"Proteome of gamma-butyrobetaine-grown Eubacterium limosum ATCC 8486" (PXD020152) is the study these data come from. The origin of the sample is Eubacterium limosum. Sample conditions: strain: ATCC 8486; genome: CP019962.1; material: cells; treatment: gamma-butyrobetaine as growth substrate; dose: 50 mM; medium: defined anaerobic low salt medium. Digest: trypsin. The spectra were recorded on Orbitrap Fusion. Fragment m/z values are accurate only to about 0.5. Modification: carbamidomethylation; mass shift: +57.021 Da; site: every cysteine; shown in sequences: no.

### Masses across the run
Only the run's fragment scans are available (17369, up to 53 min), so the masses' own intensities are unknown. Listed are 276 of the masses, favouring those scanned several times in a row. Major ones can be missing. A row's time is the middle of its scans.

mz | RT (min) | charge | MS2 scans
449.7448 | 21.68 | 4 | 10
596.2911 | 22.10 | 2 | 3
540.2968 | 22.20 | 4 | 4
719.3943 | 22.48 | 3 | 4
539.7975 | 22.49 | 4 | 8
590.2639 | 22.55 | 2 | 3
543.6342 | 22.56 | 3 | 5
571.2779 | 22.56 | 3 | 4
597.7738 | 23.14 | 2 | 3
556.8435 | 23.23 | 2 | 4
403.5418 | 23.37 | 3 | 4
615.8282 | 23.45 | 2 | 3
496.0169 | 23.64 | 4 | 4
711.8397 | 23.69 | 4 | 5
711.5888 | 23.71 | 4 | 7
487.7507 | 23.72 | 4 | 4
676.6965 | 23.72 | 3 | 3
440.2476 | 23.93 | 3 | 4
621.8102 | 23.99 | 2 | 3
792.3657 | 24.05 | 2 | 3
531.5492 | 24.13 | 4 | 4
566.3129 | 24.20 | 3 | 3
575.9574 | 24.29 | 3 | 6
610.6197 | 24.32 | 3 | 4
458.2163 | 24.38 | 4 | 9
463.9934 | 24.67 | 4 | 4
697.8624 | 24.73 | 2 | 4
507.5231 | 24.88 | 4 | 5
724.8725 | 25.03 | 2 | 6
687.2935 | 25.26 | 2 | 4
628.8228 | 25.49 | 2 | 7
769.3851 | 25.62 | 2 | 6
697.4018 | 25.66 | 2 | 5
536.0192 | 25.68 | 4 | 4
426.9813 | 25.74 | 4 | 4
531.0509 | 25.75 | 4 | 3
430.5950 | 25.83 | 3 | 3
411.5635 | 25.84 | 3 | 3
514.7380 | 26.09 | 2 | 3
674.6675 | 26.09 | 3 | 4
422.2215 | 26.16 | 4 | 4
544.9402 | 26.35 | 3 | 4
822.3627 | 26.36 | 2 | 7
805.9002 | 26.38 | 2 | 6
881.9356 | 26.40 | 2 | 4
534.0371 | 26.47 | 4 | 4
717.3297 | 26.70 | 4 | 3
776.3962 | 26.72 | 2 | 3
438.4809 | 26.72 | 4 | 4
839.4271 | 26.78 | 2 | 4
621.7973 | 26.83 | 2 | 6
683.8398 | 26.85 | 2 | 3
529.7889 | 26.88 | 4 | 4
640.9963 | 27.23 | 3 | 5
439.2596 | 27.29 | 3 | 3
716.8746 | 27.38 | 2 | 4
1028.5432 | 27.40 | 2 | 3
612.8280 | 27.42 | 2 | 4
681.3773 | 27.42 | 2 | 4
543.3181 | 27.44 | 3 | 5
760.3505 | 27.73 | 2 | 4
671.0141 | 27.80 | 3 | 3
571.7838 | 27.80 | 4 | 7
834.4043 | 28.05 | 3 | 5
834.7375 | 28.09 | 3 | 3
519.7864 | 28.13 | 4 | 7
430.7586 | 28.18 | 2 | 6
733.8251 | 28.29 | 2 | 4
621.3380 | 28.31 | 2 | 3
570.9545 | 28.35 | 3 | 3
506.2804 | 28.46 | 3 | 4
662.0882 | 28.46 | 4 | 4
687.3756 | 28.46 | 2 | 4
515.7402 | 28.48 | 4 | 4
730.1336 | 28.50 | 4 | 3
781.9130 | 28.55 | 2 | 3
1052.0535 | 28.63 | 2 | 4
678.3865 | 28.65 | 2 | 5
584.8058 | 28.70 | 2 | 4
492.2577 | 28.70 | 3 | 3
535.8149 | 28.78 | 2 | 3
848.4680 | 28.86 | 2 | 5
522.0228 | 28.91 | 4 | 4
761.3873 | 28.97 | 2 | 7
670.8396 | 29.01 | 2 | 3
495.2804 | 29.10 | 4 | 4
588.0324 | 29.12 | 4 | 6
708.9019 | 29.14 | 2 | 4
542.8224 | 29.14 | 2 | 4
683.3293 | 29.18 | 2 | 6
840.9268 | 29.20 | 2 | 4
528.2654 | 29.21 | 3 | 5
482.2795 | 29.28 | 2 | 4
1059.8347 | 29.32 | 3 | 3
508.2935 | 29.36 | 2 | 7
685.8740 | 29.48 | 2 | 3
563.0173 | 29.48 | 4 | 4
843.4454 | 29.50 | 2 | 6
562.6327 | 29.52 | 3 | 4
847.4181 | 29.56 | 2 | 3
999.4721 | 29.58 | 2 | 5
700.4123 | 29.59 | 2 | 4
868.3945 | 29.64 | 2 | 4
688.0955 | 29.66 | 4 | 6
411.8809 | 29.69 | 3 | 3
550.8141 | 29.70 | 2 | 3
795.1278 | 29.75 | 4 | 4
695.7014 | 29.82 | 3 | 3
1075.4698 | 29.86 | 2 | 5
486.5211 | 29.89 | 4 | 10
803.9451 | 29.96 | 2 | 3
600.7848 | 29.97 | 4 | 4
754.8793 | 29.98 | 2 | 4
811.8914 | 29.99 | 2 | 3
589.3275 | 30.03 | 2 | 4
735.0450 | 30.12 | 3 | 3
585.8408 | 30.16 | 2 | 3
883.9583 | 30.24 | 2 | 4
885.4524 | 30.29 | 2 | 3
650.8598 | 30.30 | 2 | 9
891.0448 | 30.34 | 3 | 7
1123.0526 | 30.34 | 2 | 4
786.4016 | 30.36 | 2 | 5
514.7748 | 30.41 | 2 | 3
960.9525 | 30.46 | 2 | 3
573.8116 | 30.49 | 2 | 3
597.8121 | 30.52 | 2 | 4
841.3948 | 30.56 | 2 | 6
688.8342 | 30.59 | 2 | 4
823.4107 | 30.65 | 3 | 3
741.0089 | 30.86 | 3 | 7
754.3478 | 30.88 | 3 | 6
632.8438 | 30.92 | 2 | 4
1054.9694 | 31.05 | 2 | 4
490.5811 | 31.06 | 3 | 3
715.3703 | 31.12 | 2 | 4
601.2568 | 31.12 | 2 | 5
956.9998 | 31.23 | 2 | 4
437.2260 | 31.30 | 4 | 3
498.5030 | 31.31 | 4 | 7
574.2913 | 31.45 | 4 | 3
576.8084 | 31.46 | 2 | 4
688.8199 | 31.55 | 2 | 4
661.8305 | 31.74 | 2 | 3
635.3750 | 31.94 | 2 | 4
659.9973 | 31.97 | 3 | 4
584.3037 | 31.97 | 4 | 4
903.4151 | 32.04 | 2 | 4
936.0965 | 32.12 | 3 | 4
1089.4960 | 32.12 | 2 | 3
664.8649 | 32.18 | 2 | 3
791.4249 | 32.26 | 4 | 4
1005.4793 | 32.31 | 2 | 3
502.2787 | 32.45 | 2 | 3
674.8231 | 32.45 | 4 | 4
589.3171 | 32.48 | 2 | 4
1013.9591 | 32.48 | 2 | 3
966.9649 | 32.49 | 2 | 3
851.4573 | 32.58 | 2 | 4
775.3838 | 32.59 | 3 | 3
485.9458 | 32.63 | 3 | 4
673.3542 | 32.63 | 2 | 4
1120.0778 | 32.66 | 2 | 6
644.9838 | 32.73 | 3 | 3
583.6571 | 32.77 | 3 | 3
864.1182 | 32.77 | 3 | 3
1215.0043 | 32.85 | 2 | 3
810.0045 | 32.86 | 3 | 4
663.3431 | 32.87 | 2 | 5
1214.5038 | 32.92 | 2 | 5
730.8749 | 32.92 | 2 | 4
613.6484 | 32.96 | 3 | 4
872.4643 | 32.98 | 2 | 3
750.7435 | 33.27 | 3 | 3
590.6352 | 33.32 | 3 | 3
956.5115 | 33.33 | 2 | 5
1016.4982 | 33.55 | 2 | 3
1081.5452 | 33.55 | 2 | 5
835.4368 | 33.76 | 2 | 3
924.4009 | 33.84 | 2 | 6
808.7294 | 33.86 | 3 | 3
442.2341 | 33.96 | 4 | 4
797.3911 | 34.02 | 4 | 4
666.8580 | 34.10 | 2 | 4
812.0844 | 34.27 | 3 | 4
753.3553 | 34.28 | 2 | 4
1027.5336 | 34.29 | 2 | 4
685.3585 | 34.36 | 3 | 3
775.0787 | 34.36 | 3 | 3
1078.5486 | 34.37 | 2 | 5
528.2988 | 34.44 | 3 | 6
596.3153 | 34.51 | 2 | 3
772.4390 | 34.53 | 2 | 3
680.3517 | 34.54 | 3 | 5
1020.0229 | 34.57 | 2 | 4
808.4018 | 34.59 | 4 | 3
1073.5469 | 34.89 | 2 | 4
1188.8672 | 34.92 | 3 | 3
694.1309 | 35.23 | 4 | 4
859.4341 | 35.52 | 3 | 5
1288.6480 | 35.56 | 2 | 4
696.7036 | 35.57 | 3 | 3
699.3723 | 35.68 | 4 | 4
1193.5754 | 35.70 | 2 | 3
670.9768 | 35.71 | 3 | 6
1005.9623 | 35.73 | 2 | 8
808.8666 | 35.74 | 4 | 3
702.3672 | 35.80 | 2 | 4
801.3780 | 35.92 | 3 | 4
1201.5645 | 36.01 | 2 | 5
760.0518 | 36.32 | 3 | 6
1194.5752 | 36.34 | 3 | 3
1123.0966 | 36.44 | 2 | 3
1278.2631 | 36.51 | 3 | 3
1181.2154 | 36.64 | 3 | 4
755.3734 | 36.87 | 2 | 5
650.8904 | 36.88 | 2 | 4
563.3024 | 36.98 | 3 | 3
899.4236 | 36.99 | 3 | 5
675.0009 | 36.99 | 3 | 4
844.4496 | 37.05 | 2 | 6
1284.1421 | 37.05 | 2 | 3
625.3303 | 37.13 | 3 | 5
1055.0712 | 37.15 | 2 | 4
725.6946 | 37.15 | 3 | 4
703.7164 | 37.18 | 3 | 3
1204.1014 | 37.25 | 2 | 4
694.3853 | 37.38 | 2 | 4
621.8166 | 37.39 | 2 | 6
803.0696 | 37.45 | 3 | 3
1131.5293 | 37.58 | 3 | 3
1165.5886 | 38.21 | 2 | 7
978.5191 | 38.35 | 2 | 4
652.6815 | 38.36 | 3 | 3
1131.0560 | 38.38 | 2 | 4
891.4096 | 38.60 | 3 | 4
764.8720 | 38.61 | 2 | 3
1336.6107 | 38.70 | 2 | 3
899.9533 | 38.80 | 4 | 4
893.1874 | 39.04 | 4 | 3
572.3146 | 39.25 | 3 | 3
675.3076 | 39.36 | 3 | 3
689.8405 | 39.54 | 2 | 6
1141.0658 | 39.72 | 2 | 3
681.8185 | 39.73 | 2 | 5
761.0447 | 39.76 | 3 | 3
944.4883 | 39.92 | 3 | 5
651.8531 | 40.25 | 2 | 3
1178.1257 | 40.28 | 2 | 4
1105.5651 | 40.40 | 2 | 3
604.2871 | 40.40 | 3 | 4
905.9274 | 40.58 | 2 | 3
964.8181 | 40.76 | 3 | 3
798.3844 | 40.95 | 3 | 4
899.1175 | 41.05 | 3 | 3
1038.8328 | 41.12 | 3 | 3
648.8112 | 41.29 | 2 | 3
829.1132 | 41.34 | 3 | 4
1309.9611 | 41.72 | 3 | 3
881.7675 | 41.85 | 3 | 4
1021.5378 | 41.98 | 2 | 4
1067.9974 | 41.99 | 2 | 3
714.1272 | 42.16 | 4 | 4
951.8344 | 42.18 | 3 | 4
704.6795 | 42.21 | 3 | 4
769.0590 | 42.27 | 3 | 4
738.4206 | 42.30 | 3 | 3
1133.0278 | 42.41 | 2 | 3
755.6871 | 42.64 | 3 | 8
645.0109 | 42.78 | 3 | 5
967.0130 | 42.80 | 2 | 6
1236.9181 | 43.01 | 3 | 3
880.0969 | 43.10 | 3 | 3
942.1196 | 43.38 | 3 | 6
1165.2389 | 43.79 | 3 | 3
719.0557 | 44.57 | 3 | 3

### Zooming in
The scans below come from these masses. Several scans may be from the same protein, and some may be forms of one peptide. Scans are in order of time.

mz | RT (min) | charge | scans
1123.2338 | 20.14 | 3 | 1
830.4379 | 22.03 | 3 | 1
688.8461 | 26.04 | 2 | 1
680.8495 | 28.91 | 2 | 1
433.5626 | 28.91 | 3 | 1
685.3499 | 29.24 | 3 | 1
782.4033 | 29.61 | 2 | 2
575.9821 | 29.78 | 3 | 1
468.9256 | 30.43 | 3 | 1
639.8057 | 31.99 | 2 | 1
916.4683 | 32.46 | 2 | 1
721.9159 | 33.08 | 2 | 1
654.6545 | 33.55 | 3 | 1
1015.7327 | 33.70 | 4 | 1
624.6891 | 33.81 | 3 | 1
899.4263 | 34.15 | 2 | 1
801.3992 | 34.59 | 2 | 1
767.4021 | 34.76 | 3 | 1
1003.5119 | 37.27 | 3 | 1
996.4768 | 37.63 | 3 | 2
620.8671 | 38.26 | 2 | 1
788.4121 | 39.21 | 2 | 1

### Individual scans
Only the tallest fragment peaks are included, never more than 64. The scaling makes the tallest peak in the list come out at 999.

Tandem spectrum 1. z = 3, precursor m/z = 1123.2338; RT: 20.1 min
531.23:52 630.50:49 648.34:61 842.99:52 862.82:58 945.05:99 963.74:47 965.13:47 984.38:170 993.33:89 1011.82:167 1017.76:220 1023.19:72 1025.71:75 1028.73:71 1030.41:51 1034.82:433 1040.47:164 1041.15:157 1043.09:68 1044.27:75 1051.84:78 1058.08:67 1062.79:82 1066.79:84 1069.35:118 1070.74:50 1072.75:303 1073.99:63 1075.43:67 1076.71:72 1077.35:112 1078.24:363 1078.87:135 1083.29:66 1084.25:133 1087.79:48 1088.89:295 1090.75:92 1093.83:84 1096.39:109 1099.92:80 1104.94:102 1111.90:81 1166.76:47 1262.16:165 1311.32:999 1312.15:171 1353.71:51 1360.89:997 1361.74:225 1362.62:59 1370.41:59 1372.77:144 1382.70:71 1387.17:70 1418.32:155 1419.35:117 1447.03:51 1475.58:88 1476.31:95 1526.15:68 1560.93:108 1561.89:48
Interpreted peaks: 648.34 is y7+ | 1096.39 is y11+ | 1382.70 is y14+ +TGQ | 993.33 is b19++ | 1044.27 is b20++ +T | 1072.75 is b21++ +G | 1311.32 is b25++ | 1360.89 is b26++ +V | 1418.32 is b27++ +D | 1447.03 is b28++ +G | 1475.58 is b29++ +G | 1017.76 is b30+++ +T | 1084.25 is b32+++ +SI | 1034.82 is b20-H2O++
Leading candidate: RGEVSGPVLFFSSDASSYVTGQHIVVDGGTSIV [high]

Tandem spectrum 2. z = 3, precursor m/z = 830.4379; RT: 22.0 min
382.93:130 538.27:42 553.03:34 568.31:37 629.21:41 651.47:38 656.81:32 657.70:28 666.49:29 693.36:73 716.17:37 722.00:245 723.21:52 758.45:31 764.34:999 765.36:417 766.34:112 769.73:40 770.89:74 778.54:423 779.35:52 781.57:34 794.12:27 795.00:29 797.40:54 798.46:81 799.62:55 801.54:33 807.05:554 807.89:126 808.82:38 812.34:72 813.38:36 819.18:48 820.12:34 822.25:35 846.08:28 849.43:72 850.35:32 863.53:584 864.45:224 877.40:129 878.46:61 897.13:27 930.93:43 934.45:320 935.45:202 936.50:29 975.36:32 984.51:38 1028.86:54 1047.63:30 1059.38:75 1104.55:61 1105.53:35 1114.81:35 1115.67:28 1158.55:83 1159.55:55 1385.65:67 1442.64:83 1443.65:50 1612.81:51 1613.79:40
Interpreted peaks: 538.27 is y4+ | 764.34 is y6+ +PE | 382.93 is y6++ | 877.40 is y7+ +I | 934.45 is y8+ +G | 1047.63 is y9+ +I | 1104.55 is y10+ +G | 666.49 is y12++ +NL | 930.93 is y17++ | 629.21 is b6+ | 758.45 is b7+ +E | 1059.38 is b10+ +DSV | 1158.55 is b11+ +V | 1385.65 is b13+ +NL | 693.36 is b13++ | 1442.64 is b14+ +G | 722.00 is b14++ | 778.54 is b15++ +I | 1612.81 is b16+ +G | 807.05 is b16++ | 863.53 is b17++ +I | 878.46 is y7+ isotope | 935.45 is y8+ isotope | 1159.55 is b11+ isotope | 1443.65 is b14+ isotope | 1613.79 is b16+ isotope
Leading candidate: AALELMEDSVVNLGIGIPEYISR [very high]

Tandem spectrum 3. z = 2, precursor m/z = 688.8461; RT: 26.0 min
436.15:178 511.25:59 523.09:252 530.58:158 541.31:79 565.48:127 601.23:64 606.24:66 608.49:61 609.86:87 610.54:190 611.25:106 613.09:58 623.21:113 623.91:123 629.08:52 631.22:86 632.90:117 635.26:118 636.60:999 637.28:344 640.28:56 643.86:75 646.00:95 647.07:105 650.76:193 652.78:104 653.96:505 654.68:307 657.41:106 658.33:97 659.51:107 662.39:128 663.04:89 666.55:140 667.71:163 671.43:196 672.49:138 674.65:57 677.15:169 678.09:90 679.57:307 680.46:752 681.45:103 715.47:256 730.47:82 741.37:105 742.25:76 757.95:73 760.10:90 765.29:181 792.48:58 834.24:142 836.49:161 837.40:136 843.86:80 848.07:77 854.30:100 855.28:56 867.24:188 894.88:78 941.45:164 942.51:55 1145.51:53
Interpreted peaks: 436.15 is y4+ | 523.09 is y5+ +S | 636.60 is y6+ +I | 765.29 is y7+ +E | 541.31 is b5+ | 741.37 is b7+ +AE | 854.30 is b8+ +I | 941.45 is b9+ +S | 1145.51 is b11+ +GM[+15.9949] | 836.49 is y8+ or b8-H2O+ | 679.57 is precursor-H2O++ | 855.28 is b8+ isotope | 942.51 is b9+ isotope
Leading candidate: LEQVAAEISGM[+15.9949]GR [very high]

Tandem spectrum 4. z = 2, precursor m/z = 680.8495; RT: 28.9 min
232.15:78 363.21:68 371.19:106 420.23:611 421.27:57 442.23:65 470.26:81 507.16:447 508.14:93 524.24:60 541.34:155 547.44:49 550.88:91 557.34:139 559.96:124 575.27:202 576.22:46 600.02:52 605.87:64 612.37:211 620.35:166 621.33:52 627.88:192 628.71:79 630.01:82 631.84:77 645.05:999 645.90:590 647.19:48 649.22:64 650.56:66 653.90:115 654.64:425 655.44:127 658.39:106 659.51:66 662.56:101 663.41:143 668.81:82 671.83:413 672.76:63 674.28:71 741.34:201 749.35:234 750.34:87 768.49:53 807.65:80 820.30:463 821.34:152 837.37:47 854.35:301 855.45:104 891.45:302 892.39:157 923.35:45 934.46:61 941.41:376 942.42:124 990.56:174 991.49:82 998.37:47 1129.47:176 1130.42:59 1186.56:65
Compared with scan 3, the neutral mass is about 15.99 Da lighter. Shared peaks include that scan's b5+, b7+, b8+ and b9+. Moved by the same mass: scan 3's b11+ to 1129.47, y4+ to 420.23, y5+ to 507.16, y6+ to 620.35, y7+ to 749.35.
Interpreted peaks: 232.15 is y2+ +GR | 363.21 is y3+ +M | 420.23 is y4+ +G | 507.16 is y5+ +S | 620.35 is y6+ +I | 749.35 is y7+ +E | 820.30 is y8+ +A | 891.45 is y9+ +A | 990.56 is y10+ +V | 559.96 is y11++ +Q | 371.19 is b3+ +LEQ | 470.26 is b4+ +V | 541.34 is b5+ +A | 612.37 is b6+ +A | 741.34 is b7+ +E | 854.35 is b8+ +I | 941.41 is b9+ +S | 998.37 is b10+ +G | 1129.47 is b11+ +M | 1186.56 is b12+ +G | 550.88 is y11-H2O++ | 524.24 is b5-NH3+ | 837.37 is b8-NH3+ | 923.35 is b9-H2O+ | 442.23 is a4+ | 671.83 is precursor-H2O++ | 421.27 is y4+ isotope | 508.14 is y5+ isotope | 621.33 is y6+ isotope | 750.34 is y7+ isotope | 821.34 is y8+ isotope | 855.45 is b8+ isotope | 892.39 is y9+ isotope | 942.42 is b9+ isotope | 991.49 is y10+ isotope | 1130.42 is b11+ isotope
Leading candidate: LEQVAAEISGMGR [very high]

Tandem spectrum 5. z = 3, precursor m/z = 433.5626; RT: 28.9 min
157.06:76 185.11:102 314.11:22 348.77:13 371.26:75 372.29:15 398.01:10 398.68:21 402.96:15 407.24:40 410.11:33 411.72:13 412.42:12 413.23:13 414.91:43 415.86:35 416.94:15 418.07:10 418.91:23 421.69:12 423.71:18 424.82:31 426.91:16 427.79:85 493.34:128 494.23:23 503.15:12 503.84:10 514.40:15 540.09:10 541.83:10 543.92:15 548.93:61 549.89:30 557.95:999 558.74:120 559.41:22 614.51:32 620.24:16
Interpreted peaks: 371.26 is y6++ | 493.34 is y8++ +MI | 557.95 is y9++ +E | 614.51 is y10++ +L | 185.11 is b2+ +AL | 314.11 is b3+ +E
Leading candidate: ALEMIGLVHCR [very high]

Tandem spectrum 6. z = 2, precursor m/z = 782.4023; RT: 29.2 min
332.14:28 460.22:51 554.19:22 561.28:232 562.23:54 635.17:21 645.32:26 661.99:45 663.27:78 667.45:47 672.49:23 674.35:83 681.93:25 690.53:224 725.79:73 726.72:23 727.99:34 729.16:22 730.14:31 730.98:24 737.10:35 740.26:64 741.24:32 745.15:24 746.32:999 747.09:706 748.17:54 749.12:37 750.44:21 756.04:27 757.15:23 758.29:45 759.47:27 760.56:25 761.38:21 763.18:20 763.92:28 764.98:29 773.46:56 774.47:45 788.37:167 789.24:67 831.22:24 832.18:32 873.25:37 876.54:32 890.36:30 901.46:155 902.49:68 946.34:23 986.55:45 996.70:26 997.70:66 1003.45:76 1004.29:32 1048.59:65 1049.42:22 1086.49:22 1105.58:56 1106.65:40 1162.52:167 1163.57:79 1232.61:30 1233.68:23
Interpreted peaks: 332.14 is y3+ +NAK | 460.22 is y4+ +Q | 561.28 is y5+ +T | 674.35 is y6+ +I | 788.37 is y7+ +N | 901.46 is y8+ +I | 1048.59 is y9+ +F | 1105.58 is y10+ +G | 1162.52 is y11+ +G | 690.53 is y13++ +GC | 663.27 is b7+ | 890.36 is b9+ +IN | 1003.45 is b10+ +I | 1232.61 is b12+ +TQ | 645.32 is b7-H2O+ | 758.29 is b8-H2O+ | 1086.49 is b11-H2O+ | 562.23 is y5+ isotope | 759.47 is b8-H2O+ isotope | 789.24 is y7+ isotope | 902.49 is y8+ isotope | 1004.29 is b10+ isotope | 1049.42 is y9+ isotope | 1106.65 is y10+ isotope | 1163.57 is y11+ isotope | 1233.68 is b12+ isotope
Leading candidate: IAGCGGFINITQNAK [very high]

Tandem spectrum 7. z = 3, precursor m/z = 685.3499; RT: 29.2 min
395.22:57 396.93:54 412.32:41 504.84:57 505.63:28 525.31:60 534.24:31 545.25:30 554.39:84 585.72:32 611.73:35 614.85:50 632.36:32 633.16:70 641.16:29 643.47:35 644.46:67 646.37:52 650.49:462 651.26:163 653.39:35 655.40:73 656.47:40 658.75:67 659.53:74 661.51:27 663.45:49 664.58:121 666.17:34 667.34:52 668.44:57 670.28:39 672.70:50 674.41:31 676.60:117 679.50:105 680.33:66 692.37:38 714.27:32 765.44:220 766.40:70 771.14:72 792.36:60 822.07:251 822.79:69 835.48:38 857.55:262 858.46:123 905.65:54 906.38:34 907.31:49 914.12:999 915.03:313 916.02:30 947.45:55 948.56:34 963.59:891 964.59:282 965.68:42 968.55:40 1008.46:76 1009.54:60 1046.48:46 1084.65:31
Interpreted peaks: 534.24 is y4+ | 663.45 is y5+ +E | 792.36 is y6+ +E | 907.31 is y7+ +D | 1008.46 is y8+ +T | 554.39 is y9++ +V | 765.44 is y12++ +FCD | 822.07 is y13++ +I | 857.55 is y14++ +A | 914.12 is y15++ +L | 963.59 is y16++ +V | 412.32 is b4+ | 525.31 is b5+ +I | 947.45 is b8+ +FCD | 1046.48 is b9+ +V | 679.50 is precursor-H2O+++ | 948.56 is b8+ isotope | 1009.54 is y8+ isotope
Leading candidate: KVLAIFCDVTDEECVKK [very high]

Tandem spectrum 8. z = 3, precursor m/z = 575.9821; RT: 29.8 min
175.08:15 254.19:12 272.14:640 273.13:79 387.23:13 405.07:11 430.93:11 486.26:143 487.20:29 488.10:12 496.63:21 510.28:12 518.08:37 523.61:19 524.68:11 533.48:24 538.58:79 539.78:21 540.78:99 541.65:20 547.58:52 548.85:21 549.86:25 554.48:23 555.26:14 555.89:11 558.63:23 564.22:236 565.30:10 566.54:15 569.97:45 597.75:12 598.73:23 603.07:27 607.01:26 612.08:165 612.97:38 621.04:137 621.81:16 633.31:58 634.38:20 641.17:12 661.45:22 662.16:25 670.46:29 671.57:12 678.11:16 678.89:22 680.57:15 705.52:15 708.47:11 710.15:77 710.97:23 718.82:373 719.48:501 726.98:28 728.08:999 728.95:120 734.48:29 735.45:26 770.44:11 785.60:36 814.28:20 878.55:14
Interpreted peaks: 272.14 is y2+ +PR | 486.26 is y4+ +VD | 633.31 is y5+ +F | 734.48 is y6+ +T | 785.60 is y14++ | 547.58 is b11++ | 621.04 is b12++ +F | 670.46 is b13++ +V | 728.08 is b14++ +D | 612.08 is b12-H2O++ | 718.82 is b14-H2O++ | 487.20 is y4+ isotope | 634.38 is y5+ isotope
Leading candidate: VGTITHVGLNTFVDPR [very high]

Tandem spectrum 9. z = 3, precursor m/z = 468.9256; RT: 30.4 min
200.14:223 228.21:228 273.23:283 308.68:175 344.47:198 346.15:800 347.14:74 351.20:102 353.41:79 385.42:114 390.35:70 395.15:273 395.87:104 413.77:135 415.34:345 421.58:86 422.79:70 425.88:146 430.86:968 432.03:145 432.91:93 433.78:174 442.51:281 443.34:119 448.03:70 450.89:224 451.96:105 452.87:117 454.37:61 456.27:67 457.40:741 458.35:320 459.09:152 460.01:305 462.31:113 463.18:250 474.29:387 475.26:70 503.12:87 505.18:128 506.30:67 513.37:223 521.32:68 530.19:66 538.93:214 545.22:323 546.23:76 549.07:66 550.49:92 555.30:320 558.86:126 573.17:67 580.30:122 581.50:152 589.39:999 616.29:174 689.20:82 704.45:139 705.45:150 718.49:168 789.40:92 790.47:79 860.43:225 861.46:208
Interpreted peaks: 346.15 is y3+ +GNR | 474.29 is y4+ +Q | 545.22 is y5+ +A | 273.23 is y5++ | 616.29 is y6+ +A | 308.68 is y6++ | 344.47 is y7++ +A | 425.88 is y8++ +Y | 538.93 is y10++ +LI | 589.39 is y11++ +T | 228.21 is b2+ +NL | 555.30 is b5+ +TLI | 718.49 is b6+ +Y | 789.40 is b7+ +A | 395.15 is b7++ | 860.43 is b8+ +A | 430.86 is b8++ | 558.86 is b11++ +AQG | 456.27 is y4-H2O+ | 457.40 is b9-H2O++ | 521.32 is b10-H2O++ | 200.14 is a2+ | 463.18 is precursor-H2O+++ | 475.26 is y4+ isotope | 546.23 is y5+ isotope
Leading candidate: NLTLIYAAAQGNR [very high]

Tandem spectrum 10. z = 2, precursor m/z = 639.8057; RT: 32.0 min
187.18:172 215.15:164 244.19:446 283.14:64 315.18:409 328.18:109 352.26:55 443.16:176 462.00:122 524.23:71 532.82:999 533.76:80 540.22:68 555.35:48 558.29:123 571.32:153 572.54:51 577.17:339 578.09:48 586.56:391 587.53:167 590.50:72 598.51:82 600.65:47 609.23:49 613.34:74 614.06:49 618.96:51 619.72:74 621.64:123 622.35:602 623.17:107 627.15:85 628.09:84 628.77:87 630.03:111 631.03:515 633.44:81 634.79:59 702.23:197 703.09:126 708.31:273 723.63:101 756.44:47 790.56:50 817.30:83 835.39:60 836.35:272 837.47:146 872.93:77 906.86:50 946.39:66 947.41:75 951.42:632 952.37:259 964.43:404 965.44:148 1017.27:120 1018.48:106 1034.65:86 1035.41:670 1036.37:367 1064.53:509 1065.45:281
Interpreted peaks: 244.19 is y2+ +PK | 315.18 is y3+ +A | 577.17 is y5+ +DF | 708.31 is y6+ +M | 836.35 is y7+ +Q | 951.42 is y8+ +D | 1064.53 is y9+ +L | 532.82 is y9++ | 215.15 is b2+ +DV | 328.18 is b3+ +L | 443.16 is b4+ +D | 571.32 is b5+ +Q | 702.23 is b6+ +M | 817.30 is b7+ +D | 964.43 is b8+ +F | 1035.41 is b9+ +A | 946.39 is b8-H2O+ | 947.41 is b8-NH3+ | 187.18 is a2+ | 631.03 is precursor-H2O++ | 578.09 is y5+ isotope | 837.47 is y7+ isotope | 952.37 is y8+ isotope | 965.44 is b8+ isotope | 1036.37 is b9+ isotope | 1065.45 is y9+ isotope
Leading candidate: DVLDQMDFAPK [very high]

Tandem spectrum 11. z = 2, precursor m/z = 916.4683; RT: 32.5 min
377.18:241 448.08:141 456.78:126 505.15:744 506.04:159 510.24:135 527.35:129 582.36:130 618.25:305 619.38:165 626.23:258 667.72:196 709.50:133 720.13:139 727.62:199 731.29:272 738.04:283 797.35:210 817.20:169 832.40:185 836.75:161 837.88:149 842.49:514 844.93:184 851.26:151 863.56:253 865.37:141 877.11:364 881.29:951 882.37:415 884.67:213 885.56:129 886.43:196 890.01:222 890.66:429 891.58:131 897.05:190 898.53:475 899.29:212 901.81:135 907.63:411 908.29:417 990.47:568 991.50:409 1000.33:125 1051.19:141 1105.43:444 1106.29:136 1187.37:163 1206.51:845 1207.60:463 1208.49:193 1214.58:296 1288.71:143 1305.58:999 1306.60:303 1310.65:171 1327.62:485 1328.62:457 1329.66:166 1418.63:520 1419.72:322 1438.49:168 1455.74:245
Interpreted peaks: 377.18 is y3+ +DDK | 448.08 is y4+ +A | 505.15 is y5+ +G | 618.25 is y6+ +L | 731.29 is y7+ +L | 832.40 is y8+ +T | 990.47 is y10+ +GT | 1105.43 is y11+ +D | 1206.51 is y12+ +T | 1305.58 is y13+ +V | 1418.63 is y14+ +I | 527.35 is b5+ | 626.23 is b6+ +V | 842.49 is b8+ +TD | 1000.33 is b10+ +GT | 1214.58 is b12+ +TL | 1327.62 is b13+ +L | 1455.74 is b15+ +GA | 510.24 is b5-NH3+ | 1310.65 is b13-NH3+ | 907.63 is precursor-H2O++ | 506.04 is y5+ isotope | 619.38 is y6+ isotope | 991.50 is y10+ isotope | 1106.29 is y11+ isotope | 1207.60 is y12+ isotope | 1306.60 is y13+ isotope | 1328.62 is b13+ isotope | 1419.72 is y14+ isotope
Leading candidate: GQDIIVTDGTTLLGADDK [very high]

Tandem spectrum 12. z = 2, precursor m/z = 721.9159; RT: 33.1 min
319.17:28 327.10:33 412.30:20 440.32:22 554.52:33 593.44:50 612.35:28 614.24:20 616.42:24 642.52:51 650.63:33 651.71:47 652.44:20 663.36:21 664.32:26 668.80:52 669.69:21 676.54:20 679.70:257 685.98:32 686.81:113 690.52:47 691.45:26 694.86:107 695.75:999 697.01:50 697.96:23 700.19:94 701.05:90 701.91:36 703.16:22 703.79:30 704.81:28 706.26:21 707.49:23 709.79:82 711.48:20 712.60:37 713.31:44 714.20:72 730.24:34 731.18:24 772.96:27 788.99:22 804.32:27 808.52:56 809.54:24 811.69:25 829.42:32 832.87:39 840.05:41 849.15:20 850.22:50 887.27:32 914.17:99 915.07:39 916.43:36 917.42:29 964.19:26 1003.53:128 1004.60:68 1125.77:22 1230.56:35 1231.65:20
Interpreted peaks: 319.17 is y3+ +GDK | 616.42 is y6+ +ALI | 730.24 is y7+ +N | 829.42 is y8+ +V | 916.43 is y9+ +S | 1003.53 is y10+ +S | 1230.56 is y12+ +NI | 327.10 is b3+ +IVN | 440.32 is b4+ +I | 614.24 is b6+ +SS | 412.30 is a4+ | 1004.60 is y10+ isotope | 1231.65 is y12+ isotope
Leading candidate: IVNISSVNALIGDK [very high]

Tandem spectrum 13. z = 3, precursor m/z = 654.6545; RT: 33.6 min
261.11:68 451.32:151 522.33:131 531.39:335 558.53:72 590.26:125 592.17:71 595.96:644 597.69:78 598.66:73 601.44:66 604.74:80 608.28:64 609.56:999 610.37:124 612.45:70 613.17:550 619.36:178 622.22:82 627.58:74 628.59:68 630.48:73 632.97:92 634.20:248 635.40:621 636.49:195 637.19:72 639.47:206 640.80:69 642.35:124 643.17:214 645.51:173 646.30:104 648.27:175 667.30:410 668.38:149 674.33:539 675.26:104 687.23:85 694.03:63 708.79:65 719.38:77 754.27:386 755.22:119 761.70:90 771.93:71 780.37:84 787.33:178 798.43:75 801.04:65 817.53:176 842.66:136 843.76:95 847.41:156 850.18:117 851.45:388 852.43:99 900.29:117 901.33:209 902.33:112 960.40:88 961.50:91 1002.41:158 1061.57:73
Interpreted peaks: 667.30 is y6+ | 754.27 is y7+ +S | 901.33 is y8+ +F | 451.32 is y8++ | 1002.41 is y9+ +T | 558.53 is y10++ +I | 622.22 is y11++ +Q | 687.23 is y12++ +E | 801.04 is y14++ +EV | 590.26 is b5+ | 719.38 is b6+ +E | 847.41 is b7+ +Q | 960.40 is b8+ +I | 1061.57 is b9+ +T | 531.39 is b9++ | 604.74 is b10++ +F | 648.27 is b11++ +S | 592.17 is y5-H2O+ | 522.33 is b9-H2O++ | 595.96 is b10-H2O++ | 639.47 is b11-H2O++ | 851.45 is y15++ or b15++ | 668.38 is y6+ isotope | 755.22 is y7+ isotope | 902.33 is y8+ isotope
Leading candidate: FITEVEQITFSGDYANK [very high]

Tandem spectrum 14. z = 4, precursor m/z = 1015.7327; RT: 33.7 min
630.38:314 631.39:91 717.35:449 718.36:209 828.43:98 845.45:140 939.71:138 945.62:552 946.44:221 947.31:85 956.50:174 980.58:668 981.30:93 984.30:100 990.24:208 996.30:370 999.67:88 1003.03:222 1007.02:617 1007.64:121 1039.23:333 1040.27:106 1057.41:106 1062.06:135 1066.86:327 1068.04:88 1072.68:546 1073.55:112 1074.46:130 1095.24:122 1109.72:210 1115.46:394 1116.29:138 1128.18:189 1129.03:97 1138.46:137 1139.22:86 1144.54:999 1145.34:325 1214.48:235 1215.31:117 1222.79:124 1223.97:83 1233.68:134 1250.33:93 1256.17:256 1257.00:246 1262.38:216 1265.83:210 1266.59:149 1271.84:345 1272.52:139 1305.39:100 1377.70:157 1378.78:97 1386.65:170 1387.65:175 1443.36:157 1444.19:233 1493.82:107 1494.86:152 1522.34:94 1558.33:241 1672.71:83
Interpreted peaks: 630.38 is y6+ | 717.35 is y7+ +S | 845.45 is y8+ +Q | 1074.46 is y11+ +GAT | 1128.18 is b20++ | 1250.33 is b22++ +PF | 1386.65 is b25++ +DAS | 1443.36 is b26++ +L | 1493.82 is b27++ +T | 996.30 is b27+++ | 1522.34 is b28++ +G | 1039.23 is b29+++ +A | 1072.68 is b30+++ +T | 1672.71 is b31++ +Q | 1115.46 is b31+++ | 1144.54 is b32+++ +S | 1214.48 is b34+++ +PL | 1271.84 is b36+++ +GD | 828.43 is y8-NH3+ | 1057.41 is y11-NH3+ | 1377.70 is b25-H2O++ | 631.39 is y6+ isotope | 718.36 is y7+ isotope
Leading candidate: IYVDAVVVAEEGDHQQCFGHPFDASLTGATQSPLGDTK [high]

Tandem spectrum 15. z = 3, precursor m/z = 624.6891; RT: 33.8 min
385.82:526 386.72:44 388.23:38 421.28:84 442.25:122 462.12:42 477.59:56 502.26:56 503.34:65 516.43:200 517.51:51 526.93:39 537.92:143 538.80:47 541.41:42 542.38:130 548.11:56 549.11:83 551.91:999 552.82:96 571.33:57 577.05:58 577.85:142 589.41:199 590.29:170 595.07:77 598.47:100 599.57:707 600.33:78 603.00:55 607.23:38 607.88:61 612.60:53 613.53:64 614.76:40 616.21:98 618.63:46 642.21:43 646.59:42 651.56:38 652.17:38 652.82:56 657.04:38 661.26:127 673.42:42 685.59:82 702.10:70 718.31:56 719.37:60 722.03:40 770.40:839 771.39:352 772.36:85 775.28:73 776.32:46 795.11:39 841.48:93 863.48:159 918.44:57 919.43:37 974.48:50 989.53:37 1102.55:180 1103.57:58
Interpreted peaks: 388.23 is y3+ +LQK | 503.34 is y4+ +D | 616.21 is y5+ +I | 673.42 is y6+ +G | 770.40 is y7+ +P | 385.82 is y7++ | 841.48 is y8+ +A | 421.28 is y8++ | 542.38 is y10++ +EI | 918.44 is b8+ | 516.43 is b9++ +I | 1102.55 is b10+ +A | 551.91 is b10++ | 685.59 is b13++ +PGI | 863.48 is b16++ or y16-H2O++ | 771.39 is y7+ isotope | 919.43 is b8+ isotope | 1103.57 is b10+ isotope
Leading candidate: KDGVYLIEIAPGIDLQK [very high]

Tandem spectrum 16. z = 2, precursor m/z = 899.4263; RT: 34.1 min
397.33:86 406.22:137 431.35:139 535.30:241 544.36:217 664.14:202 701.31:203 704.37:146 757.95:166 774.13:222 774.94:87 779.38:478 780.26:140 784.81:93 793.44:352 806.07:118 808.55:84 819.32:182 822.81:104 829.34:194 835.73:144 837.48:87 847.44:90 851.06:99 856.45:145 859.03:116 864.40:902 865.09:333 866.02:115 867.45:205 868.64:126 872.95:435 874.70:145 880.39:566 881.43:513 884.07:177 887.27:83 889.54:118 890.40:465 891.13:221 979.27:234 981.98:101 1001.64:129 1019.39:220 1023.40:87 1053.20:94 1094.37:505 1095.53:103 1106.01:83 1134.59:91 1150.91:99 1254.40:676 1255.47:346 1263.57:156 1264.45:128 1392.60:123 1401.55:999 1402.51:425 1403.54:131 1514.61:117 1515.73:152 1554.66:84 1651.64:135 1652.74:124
Interpreted peaks: 406.22 is y3+ +CVK | 535.30 is y4+ +E | 664.14 is y5+ +E | 779.38 is y6+ +D | 880.39 is y7+ +T | 979.27 is y8+ +V | 1094.37 is y9+ +D | 1254.40 is y10+ +C | 1401.55 is y11+ +F | 701.31 is y11++ | 1514.61 is y12+ +I | 757.95 is y12++ | 793.44 is y13++ +A | 397.33 is b4+ | 544.36 is b5+ +F | 704.37 is b6+ +C | 819.32 is b7+ +D | 1019.39 is b9+ +VT | 1134.59 is b10+ +D | 1263.57 is b11+ +E | 1392.60 is b12+ +E | 1651.64 is b14+ +CV | 890.40 is precursor-H2O++ | 780.26 is y6+ isotope | 1095.53 is y9+ isotope | 1255.47 is y10+ isotope | 1264.45 is b11+ isotope | 1402.51 is y11+ isotope | 1652.74 is b14+ isotope
Leading candidate: VLAIFCDVTDEECVK [very high]

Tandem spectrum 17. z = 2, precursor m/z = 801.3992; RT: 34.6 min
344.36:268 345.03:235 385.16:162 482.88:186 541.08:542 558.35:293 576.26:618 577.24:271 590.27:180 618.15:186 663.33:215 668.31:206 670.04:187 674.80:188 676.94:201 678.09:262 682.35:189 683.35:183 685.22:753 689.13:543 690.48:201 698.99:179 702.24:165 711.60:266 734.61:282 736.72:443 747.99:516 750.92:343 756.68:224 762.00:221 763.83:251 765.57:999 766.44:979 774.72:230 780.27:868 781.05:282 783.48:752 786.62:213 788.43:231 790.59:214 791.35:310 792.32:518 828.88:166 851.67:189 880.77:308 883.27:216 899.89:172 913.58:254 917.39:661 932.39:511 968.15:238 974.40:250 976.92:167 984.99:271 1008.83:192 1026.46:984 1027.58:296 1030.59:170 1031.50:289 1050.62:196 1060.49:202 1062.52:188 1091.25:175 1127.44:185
Interpreted peaks: -
Leading candidate: not identified

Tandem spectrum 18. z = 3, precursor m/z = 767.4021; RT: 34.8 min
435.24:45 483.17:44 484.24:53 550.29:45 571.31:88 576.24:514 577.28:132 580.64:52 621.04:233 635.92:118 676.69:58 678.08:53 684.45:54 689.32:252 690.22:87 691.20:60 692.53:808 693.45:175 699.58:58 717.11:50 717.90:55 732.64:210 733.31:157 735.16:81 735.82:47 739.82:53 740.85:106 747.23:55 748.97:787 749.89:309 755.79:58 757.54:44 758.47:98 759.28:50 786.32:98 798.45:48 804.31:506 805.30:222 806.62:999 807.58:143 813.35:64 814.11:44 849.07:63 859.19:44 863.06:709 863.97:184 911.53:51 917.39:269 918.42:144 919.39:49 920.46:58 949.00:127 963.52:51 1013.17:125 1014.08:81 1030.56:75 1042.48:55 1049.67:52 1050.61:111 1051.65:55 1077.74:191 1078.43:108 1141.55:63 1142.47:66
Interpreted peaks: 576.24 is y5+ | 689.32 is y6+ +I | 804.31 is y7+ +D | 917.39 is y8+ +I | 1030.56 is y9+ +L | 1042.48 is b9+ | 635.92 is b11++ +VE | 692.53 is b12++ +L | 748.97 is b13++ +I | 806.62 is b14++ +D | 863.06 is b15++ +I | 920.46 is b16++ +N[+0.9840] | 949.00 is b17++ +G | 1013.17 is b18++ +Q | 1077.74 is b19++ +E | 571.31 is b5+ or b10++ | 786.32 is y7-H2O+ or a7+ | 577.28 is y5+ isotope | 690.22 is y6+ isotope | 805.30 is y7+ isotope | 918.42 is y8+ isotope
Leading candidate: LNEITKDDIVELIDIN[+0.9840]GQEK [high]

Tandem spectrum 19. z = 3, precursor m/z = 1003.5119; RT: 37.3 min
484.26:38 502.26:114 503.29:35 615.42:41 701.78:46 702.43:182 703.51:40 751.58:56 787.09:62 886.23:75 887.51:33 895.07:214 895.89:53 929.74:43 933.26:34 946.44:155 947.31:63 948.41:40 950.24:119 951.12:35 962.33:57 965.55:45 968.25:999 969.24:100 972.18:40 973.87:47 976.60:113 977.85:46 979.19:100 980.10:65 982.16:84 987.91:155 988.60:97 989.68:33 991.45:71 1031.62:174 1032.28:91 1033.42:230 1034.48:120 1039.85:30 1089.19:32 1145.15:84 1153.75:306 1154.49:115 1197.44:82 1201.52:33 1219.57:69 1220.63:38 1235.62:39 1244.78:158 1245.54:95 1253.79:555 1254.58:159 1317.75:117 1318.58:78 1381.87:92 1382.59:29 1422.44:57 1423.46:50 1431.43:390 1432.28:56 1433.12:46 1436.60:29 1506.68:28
Interpreted peaks: -
Leading candidate: no confident match

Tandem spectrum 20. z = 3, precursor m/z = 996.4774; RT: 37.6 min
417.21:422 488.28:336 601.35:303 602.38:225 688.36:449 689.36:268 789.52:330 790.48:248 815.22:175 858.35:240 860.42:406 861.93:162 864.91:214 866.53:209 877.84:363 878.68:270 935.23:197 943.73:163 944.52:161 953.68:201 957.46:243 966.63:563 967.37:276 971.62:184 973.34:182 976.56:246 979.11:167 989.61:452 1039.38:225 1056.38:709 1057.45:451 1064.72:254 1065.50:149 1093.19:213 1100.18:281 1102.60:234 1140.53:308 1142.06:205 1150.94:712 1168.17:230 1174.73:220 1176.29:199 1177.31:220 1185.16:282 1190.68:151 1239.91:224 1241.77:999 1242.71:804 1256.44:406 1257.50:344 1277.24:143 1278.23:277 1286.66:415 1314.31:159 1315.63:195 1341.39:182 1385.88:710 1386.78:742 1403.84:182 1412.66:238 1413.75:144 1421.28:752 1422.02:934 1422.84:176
Interpreted peaks: 417.21 is y4+ | 488.28 is y5+ +A | 601.35 is y6+ +I | 688.36 is y7+ +S | 789.52 is y8+ +T | 860.42 is y9+ +A | 989.61 is y10+ +E | 1102.60 is y11+ +L | 866.53 is y17++ | 966.63 is y19++ +TV | 1422.02 is y27++ | 1056.38 is b10+ | 1256.44 is b12+ +TV | 943.73 is b18++ | 1100.18 is b21++ +LEA | 1150.94 is b22++ +T | 1385.88 is b27++ | 1421.28 is b28++ +A | 1039.38 is b10-NH3+ | 1185.16 is b23-H2O++ | 1241.77 is b24-H2O++ | 1277.24 is b25-H2O++ | 815.22 is b15++ or a8+ | 957.46 is b9+ or y19-H2O++ | 1064.72 is b20++ or y21-NH3++ | 1057.45 is b10+ isotope | 1257.50 is b12+ isotope
Leading candidate: GSYADEYGNVTVENEVASLEATSIAQAAK [high]

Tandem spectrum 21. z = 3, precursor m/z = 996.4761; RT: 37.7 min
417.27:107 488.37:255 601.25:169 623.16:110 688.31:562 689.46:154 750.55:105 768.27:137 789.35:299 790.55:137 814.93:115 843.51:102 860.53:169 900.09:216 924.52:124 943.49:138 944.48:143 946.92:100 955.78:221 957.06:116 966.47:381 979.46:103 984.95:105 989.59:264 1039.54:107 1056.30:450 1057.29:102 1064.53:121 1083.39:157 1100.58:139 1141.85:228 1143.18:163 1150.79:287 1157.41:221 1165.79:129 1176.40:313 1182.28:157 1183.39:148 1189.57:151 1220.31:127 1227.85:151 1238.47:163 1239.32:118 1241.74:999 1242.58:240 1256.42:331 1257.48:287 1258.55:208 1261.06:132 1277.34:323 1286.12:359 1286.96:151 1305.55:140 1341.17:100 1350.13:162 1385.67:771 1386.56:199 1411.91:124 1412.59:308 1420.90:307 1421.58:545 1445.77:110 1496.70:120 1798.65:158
Same precursor as scan 20 and at about the same time. Recurring here: that scan's y4+, y5+, y6+, y7+, y8+, y9+, y10+ and y19++.
Interpreted peaks: 417.27 is y4+ | 488.37 is y5+ +A | 601.25 is y6+ +I | 688.31 is y7+ +S | 789.35 is y8+ +T | 860.53 is y9+ +A | 989.59 is y10+ +E | 1189.57 is y12+ +SL | 966.47 is y19++ | 1305.55 is y25++ | 623.16 is b6+ | 1056.30 is b10+ | 1157.41 is b11+ +T | 1256.42 is b12+ +V | 750.55 is b14++ +EN | 814.93 is b15++ +E | 1798.65 is b17+ +VA | 900.09 is b17++ | 943.49 is b18++ +S | 1150.79 is b22++ | 1286.12 is b25++ +SIA | 1350.13 is b26++ +Q | 1421.58 is b28++ +AA | 768.27 is b7-H2O+ | 1241.74 is b24-H2O++ | 1277.34 is b25-H2O++ | 1238.47 is b12-H2O+ or y24-H2O++ | 1385.67 is b27++ or b13+ | 689.46 is y7+ isotope | 1057.29 is b10+ isotope | 1257.48 is b12+ isotope
Leading candidate: GSYADEYGNVTVENEVASLEATSIAQAAK [very high]

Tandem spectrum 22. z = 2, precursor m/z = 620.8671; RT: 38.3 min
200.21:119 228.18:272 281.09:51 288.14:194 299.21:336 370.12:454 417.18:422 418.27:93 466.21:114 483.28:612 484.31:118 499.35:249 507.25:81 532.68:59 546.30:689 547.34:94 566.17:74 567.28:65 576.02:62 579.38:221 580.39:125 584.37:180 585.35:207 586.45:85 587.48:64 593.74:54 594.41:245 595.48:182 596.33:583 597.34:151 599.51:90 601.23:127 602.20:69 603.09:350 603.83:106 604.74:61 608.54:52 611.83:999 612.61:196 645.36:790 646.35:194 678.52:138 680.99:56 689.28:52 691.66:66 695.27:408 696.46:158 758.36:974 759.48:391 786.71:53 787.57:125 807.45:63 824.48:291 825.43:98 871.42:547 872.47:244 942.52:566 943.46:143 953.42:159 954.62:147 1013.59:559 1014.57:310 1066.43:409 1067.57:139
Interpreted peaks: 288.14 is y2+ +LR | 417.18 is y3+ +E | 546.30 is y4+ +E | 645.36 is y5+ +V | 758.36 is y6+ +L | 871.42 is y7+ +I | 942.52 is y8+ +A | 1013.59 is y9+ +A | 507.25 is y9++ | 228.18 is b2+ +NL | 299.21 is b3+ +A | 370.12 is b4+ +A | 483.28 is b5+ +I | 596.33 is b6+ +L | 695.27 is b7+ +V | 824.48 is b8+ +E | 953.42 is b9+ +E | 1066.43 is b10+ +L | 281.09 is b3-H2O+ | 466.21 is b5-NH3+ | 579.38 is b6-NH3+ | 807.45 is b8-NH3+ | 200.21 is a2+ | 611.83 is precursor-H2O++ | 418.27 is y3+ isotope | 484.31 is b5+ isotope | 547.34 is y4+ isotope | 597.34 is b6+ isotope | 646.35 is y5+ isotope | 696.46 is b7+ isotope | 759.48 is y6+ isotope | 825.43 is b8+ isotope | 872.47 is y7+ isotope | 943.46 is y8+ isotope | 1014.57 is y9+ isotope | 1067.57 is b10+ isotope
Leading candidate: NLAAILVEELR [very high]

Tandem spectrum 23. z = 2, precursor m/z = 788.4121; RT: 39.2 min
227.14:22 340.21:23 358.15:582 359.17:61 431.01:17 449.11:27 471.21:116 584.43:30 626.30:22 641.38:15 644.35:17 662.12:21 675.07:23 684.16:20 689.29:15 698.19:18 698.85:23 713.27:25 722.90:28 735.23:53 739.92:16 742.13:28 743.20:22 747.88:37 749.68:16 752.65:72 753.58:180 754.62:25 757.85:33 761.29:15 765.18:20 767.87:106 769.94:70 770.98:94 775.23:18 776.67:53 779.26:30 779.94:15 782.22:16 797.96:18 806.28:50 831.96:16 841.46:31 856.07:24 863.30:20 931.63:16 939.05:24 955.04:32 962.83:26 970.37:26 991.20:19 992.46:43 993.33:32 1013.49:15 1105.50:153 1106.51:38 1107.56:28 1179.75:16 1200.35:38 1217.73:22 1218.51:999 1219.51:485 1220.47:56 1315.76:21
Interpreted peaks: 358.15 is y3+ +PEL | 471.21 is y4+ +I | 584.43 is y5+ +I | 713.27 is y6+ +E | 841.46 is y8+ +AG | 970.37 is y9+ +E | 227.14 is b2+ +LI | 735.23 is b6+ | 806.28 is b7+ +A | 863.30 is b8+ +G | 992.46 is b9+ +E | 1105.50 is b10+ +I | 1218.51 is b11+ +I | 1315.76 is b12+ +P | 340.21 is y3-H2O+ | 359.17 is y3+ isotope | 993.33 is b9+ isotope | 1106.51 is b10+ isotope | 1219.51 is b11+ isotope
Leading candidate: LISEYEAGEIIPEL [very high]

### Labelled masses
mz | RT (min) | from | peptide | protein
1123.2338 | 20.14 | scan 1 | RGEVSGPVLFFSSDASSYVTGQHIVVDGGTSIV | Short-chain dehydrogenase (A0AAC9QS43)
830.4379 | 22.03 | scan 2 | AALELMEDSVVNLGIGIPEYISR | 3-oxoacid CoA-transferase (A0AAC9QTG7)
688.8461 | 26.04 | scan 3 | LEQVAAEISGM[+15.9949]GR | Short-chain dehydrogenase (A0AAC9QS43)
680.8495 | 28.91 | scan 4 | LEQVAAEISGMGR | Short-chain dehydrogenase (A0AAC9QS43)
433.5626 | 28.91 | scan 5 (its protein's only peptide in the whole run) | ALEMIGLVHCR | FadR/GntR family transcriptional regulator (A0ABT5UJT0) (rests on one peptide)
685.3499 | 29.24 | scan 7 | KVLAIFCDVTDEECVKK | Short-chain dehydrogenase (A0AAC9QS43)
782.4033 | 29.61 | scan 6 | IAGCGGFINITQNAK | 3-oxoacid CoA-transferase (A0AAC9QTG7)
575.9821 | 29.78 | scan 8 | VGTITHVGLNTFVDPR | 3-oxoacid CoA-transferase (A0AAC9QTG7)
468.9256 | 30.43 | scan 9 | NLTLIYAAAQGNR | 3-oxoacid CoA-transferase (A0AAC9QTG7)
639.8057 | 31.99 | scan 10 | DVLDQMDFAPK | 3-oxoacid CoA-transferase (A0AAC9QTG7)
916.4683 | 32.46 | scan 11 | GQDIIVTDGTTLLGADDK | pepT
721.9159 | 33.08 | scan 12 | IVNISSVNALIGDK | Short-chain dehydrogenase (A0AAC9QS43)
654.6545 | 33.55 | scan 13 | FITEVEQITFSGDYANK | 3-oxoacid CoA-transferase (A0AAC9QTG7)
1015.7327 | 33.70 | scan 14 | IYVDAVVVAEEGDHQQCFGHPFDASLTGATQSPLGDTK | 3-oxoacid CoA-transferase (A0AAC9QTG7)
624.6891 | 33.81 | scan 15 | KDGVYLIEIAPGIDLQK | 3-oxoacid CoA-transferase (A0AAC9QTG7)
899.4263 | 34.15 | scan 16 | VLAIFCDVTDEECVK | Short-chain dehydrogenase (A0AAC9QS43)
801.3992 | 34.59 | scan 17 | unlabelled | -
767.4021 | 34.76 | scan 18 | LNEITKDDIVELIDIN[+0.9840]GQEK | 3-oxoacid CoA-transferase (A0AAC9QTG7)
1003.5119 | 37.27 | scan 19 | unlabelled | -
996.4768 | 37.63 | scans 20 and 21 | GSYADEYGNVTVENEVASLEATSIAQAAK | 3-oxoacid CoA-transferase (A0AAC9QTG7)
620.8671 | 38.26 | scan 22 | NLAAILVEELR | pepT
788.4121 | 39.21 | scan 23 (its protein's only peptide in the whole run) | LISEYEAGEIIPEL | Galactosyldiacylglycerol synthase (A0AAC9QWN7) (rests on one peptide)

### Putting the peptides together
- Scans 1, 3, 4, 7, 12 and 16: 5 peptides of Short-chain dehydrogenase (B2M23_04620, A0AAC9QS43). These scans cover residues 43-72, 137-150 and 223-255 of its 255 residues.
- Scans 2, 6, 8, 9, 10, 13, 14, 15, 18, 20 and 21: 10 peptides of 3-oxoacid CoA-transferase (B2M23_07595, A0AAC9QTG7). These scans cover residues 52-64, 123-138, 144-163, 178-206, 235-272, 286-308, 387-401, 434-450 and 468-495 of its 518 residues.
- Scans 11 and 22: 2 peptides of Peptidase T (pepT, A0AAC9QTU1). These scans cover residues 33-43 and 126-143 of its 405 residues.